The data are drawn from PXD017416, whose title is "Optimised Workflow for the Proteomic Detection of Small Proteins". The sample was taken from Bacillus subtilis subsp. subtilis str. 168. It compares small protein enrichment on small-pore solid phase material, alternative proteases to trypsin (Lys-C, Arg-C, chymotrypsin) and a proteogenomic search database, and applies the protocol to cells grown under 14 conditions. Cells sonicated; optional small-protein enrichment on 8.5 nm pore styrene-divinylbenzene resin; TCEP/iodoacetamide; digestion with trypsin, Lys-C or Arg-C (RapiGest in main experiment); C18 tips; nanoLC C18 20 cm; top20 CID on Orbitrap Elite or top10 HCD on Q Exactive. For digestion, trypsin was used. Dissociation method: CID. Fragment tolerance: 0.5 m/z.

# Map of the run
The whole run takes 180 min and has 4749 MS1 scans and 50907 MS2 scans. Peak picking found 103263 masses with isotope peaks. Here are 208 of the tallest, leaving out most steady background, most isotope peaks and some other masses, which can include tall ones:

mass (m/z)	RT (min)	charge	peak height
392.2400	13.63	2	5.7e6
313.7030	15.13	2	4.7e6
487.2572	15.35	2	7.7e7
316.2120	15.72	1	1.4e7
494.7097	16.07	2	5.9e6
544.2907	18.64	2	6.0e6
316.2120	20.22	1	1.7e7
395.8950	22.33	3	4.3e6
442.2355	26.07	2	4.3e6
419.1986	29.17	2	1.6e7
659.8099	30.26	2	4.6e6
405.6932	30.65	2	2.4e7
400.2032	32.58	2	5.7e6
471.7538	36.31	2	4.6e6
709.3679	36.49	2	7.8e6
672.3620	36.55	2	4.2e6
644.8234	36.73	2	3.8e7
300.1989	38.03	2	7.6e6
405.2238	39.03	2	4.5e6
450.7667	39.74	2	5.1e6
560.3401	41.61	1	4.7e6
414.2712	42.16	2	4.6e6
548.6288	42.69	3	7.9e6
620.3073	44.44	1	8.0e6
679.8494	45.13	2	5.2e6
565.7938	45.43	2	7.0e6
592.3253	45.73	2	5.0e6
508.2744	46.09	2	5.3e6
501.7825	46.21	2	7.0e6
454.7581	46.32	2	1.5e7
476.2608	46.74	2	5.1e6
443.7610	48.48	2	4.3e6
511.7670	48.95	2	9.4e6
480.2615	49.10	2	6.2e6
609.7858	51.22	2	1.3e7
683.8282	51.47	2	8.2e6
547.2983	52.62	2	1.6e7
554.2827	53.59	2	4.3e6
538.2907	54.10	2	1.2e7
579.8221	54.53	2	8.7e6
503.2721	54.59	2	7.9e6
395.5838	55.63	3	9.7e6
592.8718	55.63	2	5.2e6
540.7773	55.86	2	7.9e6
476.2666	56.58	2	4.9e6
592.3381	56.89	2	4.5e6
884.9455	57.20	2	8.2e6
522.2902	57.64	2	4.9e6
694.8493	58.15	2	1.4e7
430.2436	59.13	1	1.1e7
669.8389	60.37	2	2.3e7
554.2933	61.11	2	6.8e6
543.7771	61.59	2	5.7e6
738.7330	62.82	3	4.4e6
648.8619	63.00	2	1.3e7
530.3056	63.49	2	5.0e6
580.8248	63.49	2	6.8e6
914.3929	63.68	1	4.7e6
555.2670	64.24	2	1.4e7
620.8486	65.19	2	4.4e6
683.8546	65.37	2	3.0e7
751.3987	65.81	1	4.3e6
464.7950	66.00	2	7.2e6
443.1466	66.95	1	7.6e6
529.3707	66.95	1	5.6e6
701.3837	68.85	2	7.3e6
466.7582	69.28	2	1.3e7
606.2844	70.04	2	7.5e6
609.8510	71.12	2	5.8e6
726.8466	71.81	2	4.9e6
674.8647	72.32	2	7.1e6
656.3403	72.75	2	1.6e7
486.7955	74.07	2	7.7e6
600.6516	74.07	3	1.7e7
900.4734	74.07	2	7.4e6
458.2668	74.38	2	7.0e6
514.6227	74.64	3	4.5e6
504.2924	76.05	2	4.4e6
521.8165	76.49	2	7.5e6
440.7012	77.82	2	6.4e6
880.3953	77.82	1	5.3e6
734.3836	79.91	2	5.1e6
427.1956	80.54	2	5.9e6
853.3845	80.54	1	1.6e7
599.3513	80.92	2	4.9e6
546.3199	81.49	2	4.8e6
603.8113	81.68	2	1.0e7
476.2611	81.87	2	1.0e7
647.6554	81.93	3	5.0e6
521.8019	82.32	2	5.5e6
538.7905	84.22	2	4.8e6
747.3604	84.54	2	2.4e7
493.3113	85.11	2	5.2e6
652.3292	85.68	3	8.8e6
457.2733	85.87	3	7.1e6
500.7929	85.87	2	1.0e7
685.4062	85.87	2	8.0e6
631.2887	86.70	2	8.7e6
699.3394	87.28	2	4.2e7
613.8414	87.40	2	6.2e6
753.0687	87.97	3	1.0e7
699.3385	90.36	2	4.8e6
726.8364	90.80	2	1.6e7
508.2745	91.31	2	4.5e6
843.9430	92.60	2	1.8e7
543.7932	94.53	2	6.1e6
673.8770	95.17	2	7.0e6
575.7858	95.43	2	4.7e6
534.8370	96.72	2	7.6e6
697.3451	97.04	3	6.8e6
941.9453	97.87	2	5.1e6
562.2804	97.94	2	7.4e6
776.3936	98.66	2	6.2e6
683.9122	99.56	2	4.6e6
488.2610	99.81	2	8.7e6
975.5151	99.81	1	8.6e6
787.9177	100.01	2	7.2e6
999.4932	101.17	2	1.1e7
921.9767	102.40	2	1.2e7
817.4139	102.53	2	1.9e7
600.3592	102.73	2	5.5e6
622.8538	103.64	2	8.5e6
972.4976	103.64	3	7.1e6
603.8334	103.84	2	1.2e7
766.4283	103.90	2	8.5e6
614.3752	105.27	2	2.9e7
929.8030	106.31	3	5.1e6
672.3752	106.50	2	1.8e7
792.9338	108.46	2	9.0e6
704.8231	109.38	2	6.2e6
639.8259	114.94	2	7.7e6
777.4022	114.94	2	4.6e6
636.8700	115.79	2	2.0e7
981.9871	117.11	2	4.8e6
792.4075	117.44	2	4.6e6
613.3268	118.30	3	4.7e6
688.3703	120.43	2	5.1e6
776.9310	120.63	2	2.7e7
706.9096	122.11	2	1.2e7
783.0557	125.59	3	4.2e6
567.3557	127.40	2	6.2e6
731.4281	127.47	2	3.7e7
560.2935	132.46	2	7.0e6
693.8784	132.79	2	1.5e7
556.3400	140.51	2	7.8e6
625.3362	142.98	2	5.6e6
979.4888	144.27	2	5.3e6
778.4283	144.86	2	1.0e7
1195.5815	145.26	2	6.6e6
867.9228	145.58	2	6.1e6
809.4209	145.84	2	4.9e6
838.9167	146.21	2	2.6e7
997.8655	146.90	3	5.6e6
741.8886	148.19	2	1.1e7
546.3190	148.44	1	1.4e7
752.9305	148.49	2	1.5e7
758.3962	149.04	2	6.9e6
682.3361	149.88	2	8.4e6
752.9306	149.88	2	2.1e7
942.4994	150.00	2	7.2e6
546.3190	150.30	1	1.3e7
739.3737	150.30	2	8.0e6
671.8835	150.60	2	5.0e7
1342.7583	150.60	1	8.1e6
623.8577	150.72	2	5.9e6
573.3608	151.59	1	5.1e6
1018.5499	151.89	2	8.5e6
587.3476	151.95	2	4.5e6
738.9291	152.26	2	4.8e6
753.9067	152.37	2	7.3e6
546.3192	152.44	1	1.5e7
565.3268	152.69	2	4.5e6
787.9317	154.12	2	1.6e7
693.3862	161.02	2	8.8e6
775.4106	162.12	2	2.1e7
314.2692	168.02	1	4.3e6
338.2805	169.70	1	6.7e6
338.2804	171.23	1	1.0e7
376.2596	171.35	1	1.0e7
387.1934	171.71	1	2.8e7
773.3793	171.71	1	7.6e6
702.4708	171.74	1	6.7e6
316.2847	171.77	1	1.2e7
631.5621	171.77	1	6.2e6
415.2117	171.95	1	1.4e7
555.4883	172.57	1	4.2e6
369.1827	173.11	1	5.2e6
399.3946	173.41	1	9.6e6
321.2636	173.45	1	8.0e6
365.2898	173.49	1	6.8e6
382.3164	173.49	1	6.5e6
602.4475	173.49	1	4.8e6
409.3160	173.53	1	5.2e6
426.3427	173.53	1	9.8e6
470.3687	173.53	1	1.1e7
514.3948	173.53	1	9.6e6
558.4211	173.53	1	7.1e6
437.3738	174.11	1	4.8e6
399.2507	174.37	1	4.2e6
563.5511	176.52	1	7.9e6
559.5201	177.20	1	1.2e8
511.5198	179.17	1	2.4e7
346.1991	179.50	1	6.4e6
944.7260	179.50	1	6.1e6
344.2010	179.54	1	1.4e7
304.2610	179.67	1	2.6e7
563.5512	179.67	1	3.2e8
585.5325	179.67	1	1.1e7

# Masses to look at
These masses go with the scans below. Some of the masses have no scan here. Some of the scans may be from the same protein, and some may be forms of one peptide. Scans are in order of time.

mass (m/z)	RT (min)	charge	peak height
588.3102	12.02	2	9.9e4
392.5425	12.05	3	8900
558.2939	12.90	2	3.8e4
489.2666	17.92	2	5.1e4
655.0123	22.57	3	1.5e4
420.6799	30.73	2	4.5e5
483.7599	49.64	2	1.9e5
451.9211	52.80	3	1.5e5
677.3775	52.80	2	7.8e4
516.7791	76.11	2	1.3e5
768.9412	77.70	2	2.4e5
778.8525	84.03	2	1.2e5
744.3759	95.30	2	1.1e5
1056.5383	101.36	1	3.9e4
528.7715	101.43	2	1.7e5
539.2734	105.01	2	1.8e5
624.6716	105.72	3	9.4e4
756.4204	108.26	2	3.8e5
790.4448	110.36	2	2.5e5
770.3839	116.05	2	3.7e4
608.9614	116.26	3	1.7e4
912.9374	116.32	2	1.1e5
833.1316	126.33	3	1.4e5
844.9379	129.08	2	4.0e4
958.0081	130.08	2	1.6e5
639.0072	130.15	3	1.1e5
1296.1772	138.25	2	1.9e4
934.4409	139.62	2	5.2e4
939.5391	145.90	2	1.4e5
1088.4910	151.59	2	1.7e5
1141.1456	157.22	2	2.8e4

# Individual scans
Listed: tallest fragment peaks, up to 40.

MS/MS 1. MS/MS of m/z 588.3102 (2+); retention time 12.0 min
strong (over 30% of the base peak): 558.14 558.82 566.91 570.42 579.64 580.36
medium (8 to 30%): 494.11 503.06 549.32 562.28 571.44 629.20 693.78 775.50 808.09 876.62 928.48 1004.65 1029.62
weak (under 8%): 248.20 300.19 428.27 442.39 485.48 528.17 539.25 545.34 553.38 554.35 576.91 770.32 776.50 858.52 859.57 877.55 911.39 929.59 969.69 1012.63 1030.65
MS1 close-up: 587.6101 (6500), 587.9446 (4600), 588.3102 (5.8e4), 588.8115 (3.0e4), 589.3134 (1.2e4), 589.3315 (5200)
Potential peptides:
#1 [+43.0058]-QQTNVRSATK, very likely, 85%
What each peak is: 248.20 is y2; 300.19 is b2; 494.11 is y9-H2O++; 503.06 is y9++; 545.34 is y5-NH3; 562.28 is y5; 579.64 is precursor-H2O++; 770.32 is b6; 775.50 is y7; 776.50 is y7 13C; 858.52 is y8-H2O; 859.57 is y8-NH3; 876.62 is y8; 877.55 is y8 13C; 928.48 is b8; 929.59 is b8 13C; 1004.65 is y9; 1012.63 is b9-NH3; 1029.62 is b9

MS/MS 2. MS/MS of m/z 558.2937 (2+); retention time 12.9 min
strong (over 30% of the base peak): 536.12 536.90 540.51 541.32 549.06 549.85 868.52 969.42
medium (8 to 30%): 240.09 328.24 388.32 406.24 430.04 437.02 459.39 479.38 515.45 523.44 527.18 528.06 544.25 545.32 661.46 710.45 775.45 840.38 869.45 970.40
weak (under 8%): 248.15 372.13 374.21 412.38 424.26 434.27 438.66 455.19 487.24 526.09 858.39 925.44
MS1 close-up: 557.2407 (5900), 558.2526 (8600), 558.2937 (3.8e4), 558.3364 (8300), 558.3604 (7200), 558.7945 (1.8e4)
Relative to scan 1, the neutral mass is about 60.03 Da lighter. Shared peaks include scan 1's y2 and y7. Moved by the same mass: that scan's b2 to 240.09, b6 to 710.45, b8 to 868.52, b9 to 969.42.
Potential peptides:
#1 [-17.0265]-QQTNVRSATK, near certain, 99%
What each peak is: 240.09 is b2; 248.15 is y2; 388.32 is y7++ or y4-H2O; 406.24 is y4; 437.02 is b4-H2O; 438.66 is y8++; 455.19 is b4; 536.12 is b5-H2O; 544.25 is y5-H2O; 549.06 is precursor-H2O++; 661.46 is y6; 710.45 is b6; 775.45 is y7; 858.39 is y8-H2O; 868.52 is b8; 869.45 is b8 13C; 969.42 is b9; 970.40 is b9 13C

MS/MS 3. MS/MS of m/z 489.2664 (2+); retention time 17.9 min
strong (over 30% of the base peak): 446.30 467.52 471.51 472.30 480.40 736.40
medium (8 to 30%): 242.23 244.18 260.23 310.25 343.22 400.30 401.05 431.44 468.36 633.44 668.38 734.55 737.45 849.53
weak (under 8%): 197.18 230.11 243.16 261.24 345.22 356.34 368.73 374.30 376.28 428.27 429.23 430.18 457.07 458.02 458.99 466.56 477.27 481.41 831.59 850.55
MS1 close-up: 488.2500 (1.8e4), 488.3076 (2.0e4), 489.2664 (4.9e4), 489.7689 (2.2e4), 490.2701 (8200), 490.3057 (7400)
Potential peptides:
#1 DQTTTIK[+43.0058]K, likely, 70%
#2 KIPEAEYK, long shot, 10%
The fragments do not clearly separate these candidates.
What each peak is (best match): 244.18 is b2; 345.22 is b3; 428.27 is b4-H2O; 431.44 is y3; 446.30 is b4; 480.40 is precursor-H2O++; 633.44 is y5; 734.55 is y6; 831.59 is b7

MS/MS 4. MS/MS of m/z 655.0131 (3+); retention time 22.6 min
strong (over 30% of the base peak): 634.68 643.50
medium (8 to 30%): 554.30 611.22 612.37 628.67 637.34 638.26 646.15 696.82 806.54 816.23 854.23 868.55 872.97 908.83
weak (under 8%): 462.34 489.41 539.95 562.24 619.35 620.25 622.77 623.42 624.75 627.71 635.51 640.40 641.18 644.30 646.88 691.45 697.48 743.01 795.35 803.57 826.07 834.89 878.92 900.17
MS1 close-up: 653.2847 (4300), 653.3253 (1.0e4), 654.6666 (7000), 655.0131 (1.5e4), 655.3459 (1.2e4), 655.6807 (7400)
Potential peptides:
#1 QQTNVRSATK[+43.0058]DQTTTIK, very likely, 85%
What each peak is: 462.34 is y4; 489.41 is y8++; 539.95 is y9++; 554.30 is b5-NH3; 612.37 is y16+++; 691.45 is y6; 696.82 is y12++; 803.57 is y14++; 806.54 is y7; 854.23 is y15++; 908.83 is b16++ or y16-H2O++

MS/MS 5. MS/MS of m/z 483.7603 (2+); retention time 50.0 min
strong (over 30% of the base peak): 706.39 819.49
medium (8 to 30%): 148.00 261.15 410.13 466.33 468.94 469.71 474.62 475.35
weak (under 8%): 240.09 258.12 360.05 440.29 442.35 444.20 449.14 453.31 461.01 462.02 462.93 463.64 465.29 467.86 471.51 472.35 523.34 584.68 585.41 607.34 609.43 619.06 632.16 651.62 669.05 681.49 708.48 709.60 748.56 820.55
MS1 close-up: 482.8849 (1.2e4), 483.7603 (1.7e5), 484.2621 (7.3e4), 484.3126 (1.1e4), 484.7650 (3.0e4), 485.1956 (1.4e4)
Potential peptides:
#1 KVDTYVIE, very likely, 95%
What each peak is: 148.00 is y1; 261.15 is y2; 410.13 is b7++; 444.20 is b4; 474.62 is precursor-H2O++; 523.34 is y4; 607.34 is b5; 706.39 is b6; 819.49 is b7; 820.55 is b7 13C

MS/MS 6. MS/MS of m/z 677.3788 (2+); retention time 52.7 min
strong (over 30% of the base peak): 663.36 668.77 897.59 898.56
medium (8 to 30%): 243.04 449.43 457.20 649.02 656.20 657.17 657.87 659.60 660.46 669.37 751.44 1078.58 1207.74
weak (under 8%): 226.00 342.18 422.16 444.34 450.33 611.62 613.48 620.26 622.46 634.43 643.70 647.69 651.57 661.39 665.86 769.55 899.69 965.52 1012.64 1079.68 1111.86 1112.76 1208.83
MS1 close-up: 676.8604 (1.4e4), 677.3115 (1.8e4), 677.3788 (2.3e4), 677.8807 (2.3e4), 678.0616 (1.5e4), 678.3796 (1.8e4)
Potential peptides:
#1 NQVDPRLAALEK, near certain, 99%
What each peak is: 226.00 is b2-NH3; 243.04 is b2; 342.18 is b3; 449.43 is y8++; 457.20 is b4; 620.26 is y11++; 668.77 is precursor-H2O++; 897.59 is y8; 898.56 is y8 13C; 965.52 is b9; 1012.64 is y9; 1078.58 is b10; 1079.68 is b10 13C; 1207.74 is b11; 1208.83 is b11 13C

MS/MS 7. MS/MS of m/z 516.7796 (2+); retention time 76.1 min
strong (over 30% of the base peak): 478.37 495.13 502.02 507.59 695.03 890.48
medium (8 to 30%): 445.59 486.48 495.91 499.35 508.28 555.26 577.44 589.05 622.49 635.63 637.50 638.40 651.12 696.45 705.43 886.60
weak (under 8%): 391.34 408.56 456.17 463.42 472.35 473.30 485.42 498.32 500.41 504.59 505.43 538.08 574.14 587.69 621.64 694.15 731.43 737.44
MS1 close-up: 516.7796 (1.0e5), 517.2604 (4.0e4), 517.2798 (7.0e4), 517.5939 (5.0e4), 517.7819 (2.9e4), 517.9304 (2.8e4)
Potential peptides:
#1 [+43.0058]-VGQQVSLMK, very likely, 85%
What each peak is: 391.34 is y3; 456.17 is b4; 478.37 is y4; 507.59 is precursor-H2O++; 555.26 is b5; 577.44 is y5; 705.43 is y6; 737.44 is b7-H2O; 886.60 is b8; 890.48 is y8

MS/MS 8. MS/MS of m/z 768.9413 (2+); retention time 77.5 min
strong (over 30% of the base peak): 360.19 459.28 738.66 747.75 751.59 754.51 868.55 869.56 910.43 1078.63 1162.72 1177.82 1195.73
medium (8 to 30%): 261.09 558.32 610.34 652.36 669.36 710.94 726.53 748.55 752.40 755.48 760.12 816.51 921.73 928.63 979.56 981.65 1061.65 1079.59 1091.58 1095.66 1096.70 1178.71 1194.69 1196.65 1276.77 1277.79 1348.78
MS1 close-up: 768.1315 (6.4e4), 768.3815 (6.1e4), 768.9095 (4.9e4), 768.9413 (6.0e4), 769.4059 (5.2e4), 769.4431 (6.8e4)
Potential peptides:
#1 ALEQNLNPVVVVNK, near certain, 99%
What each peak is: 261.09 is y2; 360.19 is y3; 459.28 is y4; 558.32 is y5; 652.36 is b6-NH3; 669.36 is b6; 754.51 is y7; 755.48 is y7 13C; 760.12 is precursor-H2O++; 868.55 is y8; 869.56 is y8 13C; 979.56 is b9; 981.65 is y9; 1061.65 is b10-NH3; 1078.63 is b10; 1079.59 is b10 13C; 1095.66 is y10; 1096.70 is y10 13C; 1177.82 is b11; 1178.71 is b11 13C; 1276.77 is b12; 1277.79 is b12 13C

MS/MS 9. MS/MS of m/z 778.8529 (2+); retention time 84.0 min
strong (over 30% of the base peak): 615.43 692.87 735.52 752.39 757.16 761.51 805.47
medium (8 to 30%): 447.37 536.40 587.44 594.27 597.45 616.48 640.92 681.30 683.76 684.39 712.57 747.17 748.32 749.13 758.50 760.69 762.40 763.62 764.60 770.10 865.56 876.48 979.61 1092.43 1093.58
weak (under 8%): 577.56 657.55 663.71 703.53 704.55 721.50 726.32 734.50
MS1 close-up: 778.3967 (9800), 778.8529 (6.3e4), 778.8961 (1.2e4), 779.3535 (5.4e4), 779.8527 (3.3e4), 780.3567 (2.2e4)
Potential peptides:
#1 [+43.0058]-EAGYNNIASFENGK, very likely, 85%
What each peak is: 447.37 is y4; 594.27 is y5; 657.55 is y12++; 681.30 is y6; 692.87 is y13++; 734.50 is y7-H2O; 752.39 is y7; 770.10 is precursor-H2O++; 805.47 is b7; 865.56 is y8; 876.48 is b8; 979.61 is y9; 1092.43 is b10-H2O; 1093.58 is y10

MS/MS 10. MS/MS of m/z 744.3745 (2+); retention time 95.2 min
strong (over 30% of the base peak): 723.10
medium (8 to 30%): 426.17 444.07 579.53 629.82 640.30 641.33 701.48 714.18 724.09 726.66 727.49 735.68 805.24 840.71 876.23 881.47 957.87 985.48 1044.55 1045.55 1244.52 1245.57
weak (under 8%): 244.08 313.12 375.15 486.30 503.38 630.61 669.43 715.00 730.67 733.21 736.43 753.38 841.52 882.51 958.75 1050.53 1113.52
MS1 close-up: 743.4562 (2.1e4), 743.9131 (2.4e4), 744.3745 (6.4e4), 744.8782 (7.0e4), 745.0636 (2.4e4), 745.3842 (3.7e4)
Potential peptides:
#1 [+43.0058]-WTIYQLHQMPK, very likely, 90%
What each peak is: 244.08 is y2; 313.12 is b2-H2O; 375.15 is y3; 426.17 is b3-H2O; 444.07 is b3; 486.30 is y4-NH3; 503.38 is y4; 579.53 is y9++; 629.82 is y10++; 640.30 is y5; 641.33 is y5 13C; 735.68 is precursor-H2O++; 736.43 is y6-NH3; 753.38 is y6; 881.47 is y7; 882.51 is y7 13C; 985.48 is b7; 1044.55 is y8; 1045.55 is y8 13C; 1113.52 is b8; 1244.52 is b9; 1245.57 is b9 13C

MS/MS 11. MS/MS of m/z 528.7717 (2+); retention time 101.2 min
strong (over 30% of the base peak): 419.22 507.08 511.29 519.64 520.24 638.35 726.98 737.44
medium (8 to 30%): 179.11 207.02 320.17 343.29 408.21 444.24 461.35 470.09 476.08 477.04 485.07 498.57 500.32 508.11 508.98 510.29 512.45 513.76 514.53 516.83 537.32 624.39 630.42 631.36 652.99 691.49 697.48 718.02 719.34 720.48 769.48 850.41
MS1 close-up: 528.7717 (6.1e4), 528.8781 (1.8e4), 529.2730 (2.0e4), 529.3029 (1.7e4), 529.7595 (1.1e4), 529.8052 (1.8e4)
Potential peptides:
#1 [+43.0058]-YIVTEFNK, very likely, 90%
What each peak is: 179.11 is a1; 207.02 is b1; 320.17 is b2; 408.21 is y3; 419.22 is b3; 519.64 is precursor-H2O++; 537.32 is y4; 638.35 is y5; 719.34 is y6-H2O; 737.44 is y6; 850.41 is y7

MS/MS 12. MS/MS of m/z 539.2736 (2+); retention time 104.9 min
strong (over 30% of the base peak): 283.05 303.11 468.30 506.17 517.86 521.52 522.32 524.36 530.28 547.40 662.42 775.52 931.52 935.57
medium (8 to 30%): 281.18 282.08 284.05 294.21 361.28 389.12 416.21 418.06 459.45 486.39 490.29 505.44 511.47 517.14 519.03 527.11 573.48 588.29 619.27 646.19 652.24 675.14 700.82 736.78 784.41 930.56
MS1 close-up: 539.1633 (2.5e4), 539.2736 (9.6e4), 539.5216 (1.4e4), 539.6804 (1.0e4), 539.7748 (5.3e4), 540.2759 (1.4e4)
Potential peptides:
#1 [+43.0058]-VC[+57.0215]LDGPVFK, very likely, 90%
What each peak is: 294.21 is y2; 303.11 is b2; 416.21 is b3; 459.45 is y8-H2O++; 468.30 is y8++; 490.29 is y4; 530.28 is precursor-H2O++; 547.40 is y5; 588.29 is b5; 662.42 is y6; 775.52 is y7; 784.41 is b7; 931.52 is b8; 935.57 is y8

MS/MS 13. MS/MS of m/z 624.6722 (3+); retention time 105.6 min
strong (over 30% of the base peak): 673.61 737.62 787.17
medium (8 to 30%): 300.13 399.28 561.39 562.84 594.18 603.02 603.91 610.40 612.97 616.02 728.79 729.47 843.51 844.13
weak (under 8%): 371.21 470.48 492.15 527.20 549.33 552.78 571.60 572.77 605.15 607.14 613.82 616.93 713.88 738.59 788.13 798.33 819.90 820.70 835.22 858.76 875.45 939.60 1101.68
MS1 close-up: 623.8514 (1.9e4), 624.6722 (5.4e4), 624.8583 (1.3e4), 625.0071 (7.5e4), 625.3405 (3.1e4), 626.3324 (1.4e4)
Potential peptides:
#1 GELVQGFTTPGQFLHLK, very likely, 90%
What each peak is: 300.13 is b3; 371.21 is a4; 399.28 is b4; 470.48 is y8++; 527.20 is b5; 571.60 is y10++; 673.61 is y12++; 729.47 is b14-H2O++; 737.62 is y13++; 787.17 is y14++; 843.51 is y15++; 939.60 is y8

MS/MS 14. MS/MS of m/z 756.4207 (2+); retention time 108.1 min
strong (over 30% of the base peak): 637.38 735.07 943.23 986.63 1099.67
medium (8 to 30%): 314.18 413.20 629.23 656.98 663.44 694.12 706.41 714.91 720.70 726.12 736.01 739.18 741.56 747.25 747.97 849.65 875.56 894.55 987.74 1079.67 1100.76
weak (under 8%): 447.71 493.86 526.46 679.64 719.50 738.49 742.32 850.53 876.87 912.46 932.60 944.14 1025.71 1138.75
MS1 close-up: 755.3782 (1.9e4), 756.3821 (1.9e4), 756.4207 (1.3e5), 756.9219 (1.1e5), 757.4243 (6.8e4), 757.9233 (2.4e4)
Potential peptides:
#1 [+43.0058]-GVNVIHVLGFQSAK, very likely, 85%
What each peak is: 314.18 is b3; 413.20 is b4; 493.86 is y9++; 526.46 is b5; 637.38 is y6; 656.98 is y12++; 663.44 is b6; 706.41 is y13++; 849.65 is y8; 850.53 is y8 13C; 875.56 is b8; 932.60 is b9; 986.63 is y9; 987.74 is y9 13C; 1079.67 is b10; 1099.67 is y10; 1100.76 is y10 13C

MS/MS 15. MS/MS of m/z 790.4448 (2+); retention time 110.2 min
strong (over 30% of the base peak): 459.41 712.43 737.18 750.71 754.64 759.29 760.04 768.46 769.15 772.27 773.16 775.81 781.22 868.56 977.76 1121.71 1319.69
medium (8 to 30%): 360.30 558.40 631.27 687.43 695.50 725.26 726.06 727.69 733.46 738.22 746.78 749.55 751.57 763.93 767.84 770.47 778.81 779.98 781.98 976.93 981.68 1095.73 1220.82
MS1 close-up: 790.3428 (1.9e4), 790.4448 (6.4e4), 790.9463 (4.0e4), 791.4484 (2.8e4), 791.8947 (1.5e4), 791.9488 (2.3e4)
Compared with scan 8, the neutral mass is about 43.01 Da heavier. Recurring here: that scan's y3, y4, y5, y7, y8, y9 and y10. Moved by the same mass: that scan's b6 to 712.43, b10 to 1121.71, b11 to 1220.82, b12 to 1319.69.
Potential peptides:
#1 [+43.0058]-ALEQNLNPVVVVNK, likely, 75%
What each peak is: 360.30 is y3; 459.41 is y4; 558.40 is y5; 695.50 is b6-NH3; 712.43 is b6; 733.46 is y13++; 754.64 is y7; 781.22 is precursor-H2O++; 868.56 is y8; 981.68 is y9; 1095.73 is y10; 1121.71 is b10; 1220.82 is b11; 1319.69 is b12

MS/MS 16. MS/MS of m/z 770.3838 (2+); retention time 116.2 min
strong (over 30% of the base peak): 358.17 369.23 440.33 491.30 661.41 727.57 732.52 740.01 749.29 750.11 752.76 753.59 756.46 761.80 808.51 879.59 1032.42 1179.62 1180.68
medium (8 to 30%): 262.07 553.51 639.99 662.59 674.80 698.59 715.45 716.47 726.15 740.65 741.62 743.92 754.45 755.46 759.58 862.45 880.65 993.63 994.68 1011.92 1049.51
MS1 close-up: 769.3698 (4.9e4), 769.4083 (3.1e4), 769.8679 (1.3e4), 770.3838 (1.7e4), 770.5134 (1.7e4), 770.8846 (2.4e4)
Potential peptides:
#1 [+57.0215]-FGVGENAFGINVMK, toss-up, 50%
What each peak is: 262.07 is b2; 440.33 is y8++; 491.30 is y4; 639.99 is y12++; 661.41 is b6 or y6; 715.45 is b7-NH3; 732.52 is b7; 761.80 is precursor-H2O++; 808.51 is y7; 862.45 is b8-NH3; 879.59 is y8; 880.65 is y8 13C; 993.63 is y9; 1049.51 is b10; 1179.62 is y11; 1180.68 is y11 13C

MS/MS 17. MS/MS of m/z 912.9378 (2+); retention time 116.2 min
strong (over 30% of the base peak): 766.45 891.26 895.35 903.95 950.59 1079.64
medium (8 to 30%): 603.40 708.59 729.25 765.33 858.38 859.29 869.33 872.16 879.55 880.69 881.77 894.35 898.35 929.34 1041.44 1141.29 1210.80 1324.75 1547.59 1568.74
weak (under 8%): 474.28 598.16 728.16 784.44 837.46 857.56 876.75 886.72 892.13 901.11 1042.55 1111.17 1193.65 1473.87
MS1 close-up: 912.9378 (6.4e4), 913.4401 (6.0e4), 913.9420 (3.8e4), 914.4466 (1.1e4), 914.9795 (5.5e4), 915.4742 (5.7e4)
Potential peptides:
#1 QQDENMEALYETIIK, near certain, 99%
What each peak is: 474.28 is y4; 598.16 is b5-NH3; 603.40 is y5; 728.16 is b6-H2O; 729.25 is b6-NH3; 766.45 is y6; 858.38 is b7-NH3; 879.55 is y7; 903.95 is precursor-H2O++; 929.34 is b8-NH3; 950.59 is y8; 1041.44 is b9-H2O; 1079.64 is y9; 1193.65 is y10-NH3; 1210.80 is y10; 1324.75 is y11; 1547.59 is b13-H2O; 1568.74 is y13

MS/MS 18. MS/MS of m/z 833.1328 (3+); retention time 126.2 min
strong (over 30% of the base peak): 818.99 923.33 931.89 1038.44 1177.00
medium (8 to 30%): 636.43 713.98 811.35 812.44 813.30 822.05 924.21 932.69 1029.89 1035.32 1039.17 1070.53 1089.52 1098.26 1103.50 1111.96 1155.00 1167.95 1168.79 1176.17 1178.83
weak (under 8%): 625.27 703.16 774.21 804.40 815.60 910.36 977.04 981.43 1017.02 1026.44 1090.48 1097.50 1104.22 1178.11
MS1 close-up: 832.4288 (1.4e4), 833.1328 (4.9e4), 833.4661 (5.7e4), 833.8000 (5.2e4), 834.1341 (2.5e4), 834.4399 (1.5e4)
Potential peptides: unknown

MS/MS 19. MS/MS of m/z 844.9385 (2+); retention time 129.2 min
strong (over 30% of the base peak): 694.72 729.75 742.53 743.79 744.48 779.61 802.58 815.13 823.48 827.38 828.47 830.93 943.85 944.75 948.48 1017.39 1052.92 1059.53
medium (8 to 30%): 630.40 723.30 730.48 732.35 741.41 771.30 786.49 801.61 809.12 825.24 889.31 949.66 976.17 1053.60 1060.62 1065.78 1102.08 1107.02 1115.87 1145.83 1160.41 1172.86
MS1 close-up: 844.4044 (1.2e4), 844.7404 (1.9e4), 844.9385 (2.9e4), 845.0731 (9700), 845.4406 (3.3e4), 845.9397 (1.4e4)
Potential peptides:
#1 VC[+57.0215]LDGPVFK[+43.0058]AQEVAL, toss-up, 40%
What each peak is: 630.40 is y6; 723.30 is b7-H2O; 741.41 is b7; 779.61 is b14++; 801.61 is y7; 948.48 is y8; 949.66 is y8 13C; 1059.53 is b9

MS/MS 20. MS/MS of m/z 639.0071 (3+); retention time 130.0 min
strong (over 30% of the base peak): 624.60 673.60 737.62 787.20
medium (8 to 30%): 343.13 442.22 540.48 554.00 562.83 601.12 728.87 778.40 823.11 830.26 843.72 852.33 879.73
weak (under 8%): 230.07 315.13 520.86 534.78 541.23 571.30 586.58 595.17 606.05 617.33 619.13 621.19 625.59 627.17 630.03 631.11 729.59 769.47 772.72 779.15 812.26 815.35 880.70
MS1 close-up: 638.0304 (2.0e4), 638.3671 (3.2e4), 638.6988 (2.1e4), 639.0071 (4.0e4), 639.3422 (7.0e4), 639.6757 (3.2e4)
Potential peptides:
#1 [+43.0058]-GELVQGFTTPGQFLHLK, toss-up, 40%
What each peak is: 230.07 is b2; 315.13 is a3; 343.13 is b3; 442.22 is b4; 520.86 is y9++; 571.30 is y10++; 627.17 is b6; 630.03 is b12++; 673.60 is y12++; 728.87 is y13-NH3++ or y13-H2O++; 737.62 is y13++; 778.40 is y14-NH3++ or y14-H2O++; 787.20 is y14++; 843.72 is y15++

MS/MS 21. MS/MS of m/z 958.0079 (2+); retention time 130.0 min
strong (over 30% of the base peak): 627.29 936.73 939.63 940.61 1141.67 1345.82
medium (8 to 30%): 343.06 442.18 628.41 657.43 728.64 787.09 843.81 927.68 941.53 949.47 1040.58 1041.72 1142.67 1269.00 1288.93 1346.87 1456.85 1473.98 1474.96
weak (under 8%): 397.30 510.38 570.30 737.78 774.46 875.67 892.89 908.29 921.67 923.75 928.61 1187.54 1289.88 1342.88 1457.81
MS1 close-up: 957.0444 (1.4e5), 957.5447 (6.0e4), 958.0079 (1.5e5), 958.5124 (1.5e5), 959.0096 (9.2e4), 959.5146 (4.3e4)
Compared with scan 13, this peptide measures about 43.01 Da heavier. Shared peaks include that scan's y8, y13++, y14++ and y15++. Moved by the same mass: that scan's b3 to 343.06, b4 to 442.18, b5 to 570.30.
Potential peptides:
#1 [+43.0058]-GELVQGFTTPGQFLHLK, very likely, 90%
What each peak is: 343.06 is b3; 397.30 is y3; 442.18 is b4; 510.38 is y4; 570.30 is b5; 627.29 is b6; 628.41 is b6 13C; 657.43 is y5; 728.64 is y13-H2O++; 737.78 is y13++; 774.46 is b7; 787.09 is y14++; 843.81 is y15++; 875.67 is b8; 908.29 is y16++; 921.67 is y8-H2O; 939.63 is y8; 940.61 is y8 13C; 1040.58 is y9; 1041.72 is y9 13C; 1141.67 is y10; 1142.67 is y10 13C; 1288.93 is y11; 1289.88 is y11 13C; 1345.82 is y12; 1346.87 is y12 13C; 1456.85 is y13-NH3; 1457.81 is y13-NH3 13C; 1473.98 is y13; 1474.96 is y13 13C

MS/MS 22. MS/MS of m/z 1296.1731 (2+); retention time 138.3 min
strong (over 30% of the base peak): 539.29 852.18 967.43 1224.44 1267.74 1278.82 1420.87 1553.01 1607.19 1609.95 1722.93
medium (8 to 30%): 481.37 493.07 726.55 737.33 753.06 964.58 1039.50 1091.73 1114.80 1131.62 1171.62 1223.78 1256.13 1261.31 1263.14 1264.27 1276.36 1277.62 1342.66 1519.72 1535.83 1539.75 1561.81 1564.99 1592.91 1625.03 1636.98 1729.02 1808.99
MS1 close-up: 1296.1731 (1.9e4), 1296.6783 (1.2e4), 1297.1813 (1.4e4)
Potential peptides:
#1 QQGELVDVLGPLGNGFPVNEVQPGK, very likely, 90%
What each peak is: 539.29 is b5-NH3; 964.58 is b9-H2O; 967.43 is y9; 1039.50 is b10; 1114.80 is y10; 1171.62 is y11; 1342.66 is y13; 1420.87 is b14; 1535.83 is y15-NH3; 1553.01 is y15; 1592.91 is y16-NH3; 1609.95 is y16; 1625.03 is b16; 1722.93 is y17

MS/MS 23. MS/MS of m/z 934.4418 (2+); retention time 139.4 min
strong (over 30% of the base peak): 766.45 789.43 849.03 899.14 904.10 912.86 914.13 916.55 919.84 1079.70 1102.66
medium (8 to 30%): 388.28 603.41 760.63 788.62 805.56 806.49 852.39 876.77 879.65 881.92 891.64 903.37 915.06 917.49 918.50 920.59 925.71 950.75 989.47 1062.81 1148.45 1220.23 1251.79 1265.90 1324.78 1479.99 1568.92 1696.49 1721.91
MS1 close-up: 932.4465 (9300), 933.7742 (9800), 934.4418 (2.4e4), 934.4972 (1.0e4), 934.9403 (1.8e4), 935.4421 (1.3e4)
Against scan 17, this peptide measures about 43.01 Da heavier. Recurring here: that scan's y5, y6, y7, y8, y9, y11 and y13.
Potential peptides:
#1 [+43.0058]-QQDENMEALYETIIK, very likely, 90%
What each peak is: 603.41 is y5; 766.45 is y6; 789.43 is b6; 849.03 is y14++; 879.65 is y7; 918.50 is b7; 925.71 is precursor-H2O++; 950.75 is y8; 989.47 is b8; 1062.81 is y9-NH3; 1079.70 is y9; 1102.66 is b9; 1324.78 is y11; 1568.92 is y13; 1721.91 is b14

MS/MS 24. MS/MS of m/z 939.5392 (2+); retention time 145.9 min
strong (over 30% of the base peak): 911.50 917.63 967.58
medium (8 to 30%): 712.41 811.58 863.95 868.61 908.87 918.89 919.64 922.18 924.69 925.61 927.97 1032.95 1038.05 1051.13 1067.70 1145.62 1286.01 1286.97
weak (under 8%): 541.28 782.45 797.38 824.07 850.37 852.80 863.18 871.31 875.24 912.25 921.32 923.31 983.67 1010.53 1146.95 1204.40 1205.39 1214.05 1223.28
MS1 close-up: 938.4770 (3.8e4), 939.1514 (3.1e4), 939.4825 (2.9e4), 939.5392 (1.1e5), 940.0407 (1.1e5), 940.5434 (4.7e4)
Potential peptides:
#1 [+43.0058]-TALLVGGGVGVPPLQELSK, toss-up, 40%
What each peak is: 541.28 is b5; 712.41 is b8; 797.38 is y7-NH3; 811.58 is b9; 850.37 is b10-H2O; 868.61 is b10; 911.50 is y8; 967.58 is b11; 1010.53 is y9; 1067.70 is y10

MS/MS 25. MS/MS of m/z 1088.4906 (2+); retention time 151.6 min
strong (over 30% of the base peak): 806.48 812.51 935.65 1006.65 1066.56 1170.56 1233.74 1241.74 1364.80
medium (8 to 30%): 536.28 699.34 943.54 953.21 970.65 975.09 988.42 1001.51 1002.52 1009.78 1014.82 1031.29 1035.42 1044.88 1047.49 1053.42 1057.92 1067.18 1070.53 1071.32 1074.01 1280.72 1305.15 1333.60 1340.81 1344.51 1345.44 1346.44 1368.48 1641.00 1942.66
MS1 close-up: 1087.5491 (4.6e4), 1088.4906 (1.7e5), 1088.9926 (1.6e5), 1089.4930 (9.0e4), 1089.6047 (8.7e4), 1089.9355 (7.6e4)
Potential peptides:
#1 [+43.0058]-EAYEYIMNLAENETDLSK, very likely, 90%
What each peak is: 536.28 is b4; 699.34 is b5; 806.48 is y7; 812.51 is b6; 935.65 is y8; 943.54 is b7; 1006.65 is y9; 1170.56 is b9; 1233.74 is y11; 1241.74 is b10; 1364.80 is y12; 1641.00 is y14

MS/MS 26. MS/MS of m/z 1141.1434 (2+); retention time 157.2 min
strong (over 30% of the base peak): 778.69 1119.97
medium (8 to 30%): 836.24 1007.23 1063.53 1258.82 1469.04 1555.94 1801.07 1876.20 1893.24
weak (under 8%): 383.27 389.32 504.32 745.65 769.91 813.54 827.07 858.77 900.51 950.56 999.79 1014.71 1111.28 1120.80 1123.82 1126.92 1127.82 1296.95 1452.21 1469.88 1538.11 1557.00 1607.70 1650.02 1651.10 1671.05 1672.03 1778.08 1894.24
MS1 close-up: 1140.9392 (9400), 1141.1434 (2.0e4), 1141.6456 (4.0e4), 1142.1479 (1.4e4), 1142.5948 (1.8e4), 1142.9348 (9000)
Potential peptides:
#1 [+43.0058]-LIIVEDSPLLMRLLQDELK, very likely, 90%
What each peak is: 383.27 is b3; 389.32 is y3; 504.32 is y4; 745.65 is y6; 778.69 is y13++; 813.54 is b7; 827.07 is y14-H2O++; 836.24 is y14++; 858.77 is y7; 900.51 is y15++; 1014.71 is y8; 1063.53 is y18++; 1258.82 is y10; 1469.04 is y12; 1469.88 is y12 13C; 1538.11 is y13-H2O; 1555.94 is y13; 1557.00 is y13 13C; 1650.02 is b14; 1651.10 is b14 13C; 1671.05 is y14; 1672.03 is y14 13C; 1778.08 is b15; 1876.20 is b16-NH3; 1893.24 is b16; 1894.24 is b16 13C

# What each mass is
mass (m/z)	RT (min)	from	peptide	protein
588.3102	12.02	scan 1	[+43.0058]-QQTNVRSATK	bipA
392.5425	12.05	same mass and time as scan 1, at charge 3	[+43.0058]-QQTNVRSATK	bipA
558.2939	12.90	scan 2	[-17.0265]-QQTNVRSATK	bipA
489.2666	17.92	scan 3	DQTTTIK[+43.0058]K (uncertain)	bipA, if the peptide is right
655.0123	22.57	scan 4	QQTNVRSATK[+43.0058]DQTTTIK	bipA
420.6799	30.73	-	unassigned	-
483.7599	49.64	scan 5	KVDTYVIE	cheV
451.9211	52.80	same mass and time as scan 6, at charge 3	NQVDPRLAALEK	ylbN
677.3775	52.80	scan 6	NQVDPRLAALEK	ylbN
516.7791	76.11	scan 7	[+43.0058]-VGQQVSLMK	bipA
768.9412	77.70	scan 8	ALEQNLNPVVVVNK	bipA
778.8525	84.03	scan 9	[+43.0058]-EAGYNNIASFENGK	cheV
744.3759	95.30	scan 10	[+43.0058]-WTIYQLHQMPK	ylbN
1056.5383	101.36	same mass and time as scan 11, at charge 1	[+43.0058]-YIVTEFNK	cheV
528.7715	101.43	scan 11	[+43.0058]-YIVTEFNK	cheV
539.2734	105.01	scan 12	[+43.0058]-VC[+57.0215]LDGPVFK	pyrK
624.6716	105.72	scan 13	GELVQGFTTPGQFLHLK	pyrK
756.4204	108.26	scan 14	[+43.0058]-GVNVIHVLGFQSAK	pyrK
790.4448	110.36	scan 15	[+43.0058]-ALEQNLNPVVVVNK (uncertain)	bipA, if the peptide is right
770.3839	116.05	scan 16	[+57.0215]-FGVGENAFGINVMK (uncertain)	cheV, if the peptide is right
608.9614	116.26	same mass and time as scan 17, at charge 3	QQDENMEALYETIIK	bipA
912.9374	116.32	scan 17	QQDENMEALYETIIK	bipA
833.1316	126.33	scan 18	unassigned	-
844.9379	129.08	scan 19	VC[+57.0215]LDGPVFK[+43.0058]AQEVAL (only a guess)	pyrK, if the peptide is right
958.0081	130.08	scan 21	[+43.0058]-GELVQGFTTPGQFLHLK	pyrK
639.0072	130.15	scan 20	[+43.0058]-GELVQGFTTPGQFLHLK (only a guess)	pyrK, if the peptide is right
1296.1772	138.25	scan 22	QQGELVDVLGPLGNGFPVNEVQPGK	pyrK
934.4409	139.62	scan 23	[+43.0058]-QQDENMEALYETIIK	bipA
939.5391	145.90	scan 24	[+43.0058]-TALLVGGGVGVPPLQELSK (only a guess)	pyrK, if the peptide is right
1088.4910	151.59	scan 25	[+43.0058]-EAYEYIMNLAENETDLSK	cheV
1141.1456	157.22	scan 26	[+43.0058]-LIIVEDSPLLMRLLQDELK	cheV

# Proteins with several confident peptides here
- Scans 1, 2, 4, 7, 8, 17 and 23: 5 peptides of Large ribosomal subunit assembly factor BipA (bipA, O07631). These scans cover residues 118-131, 180-194, 235-243 and 544-560 of its 612 residues. Scans 3 and 15 may belong here too.
- Scans 5, 9, 11, 25 and 26: 5 peptides of Chemotaxis protein CheV (cheV, P37599). These scans cover residues 87-94, 177-227 and 296-303 of its 303 residues. Scan 16 may belong here too.
- Scans 6 and 10: 2 peptides of Uncharacterized protein YlbN (ylbN, O34445). These scans cover residues 3-13 and 153-164 of its 172 residues.
- Scans 12, 13, 14, 21 and 22: 4 peptides of Dihydroorotate dehydrogenase B (NAD(+)), electron transfer subunit (pyrK, P25983). These scans cover residues 25-41, 84-108, 133-146 and 242-250 of its 256 residues. Scans 19, 20 and 24 may belong here too.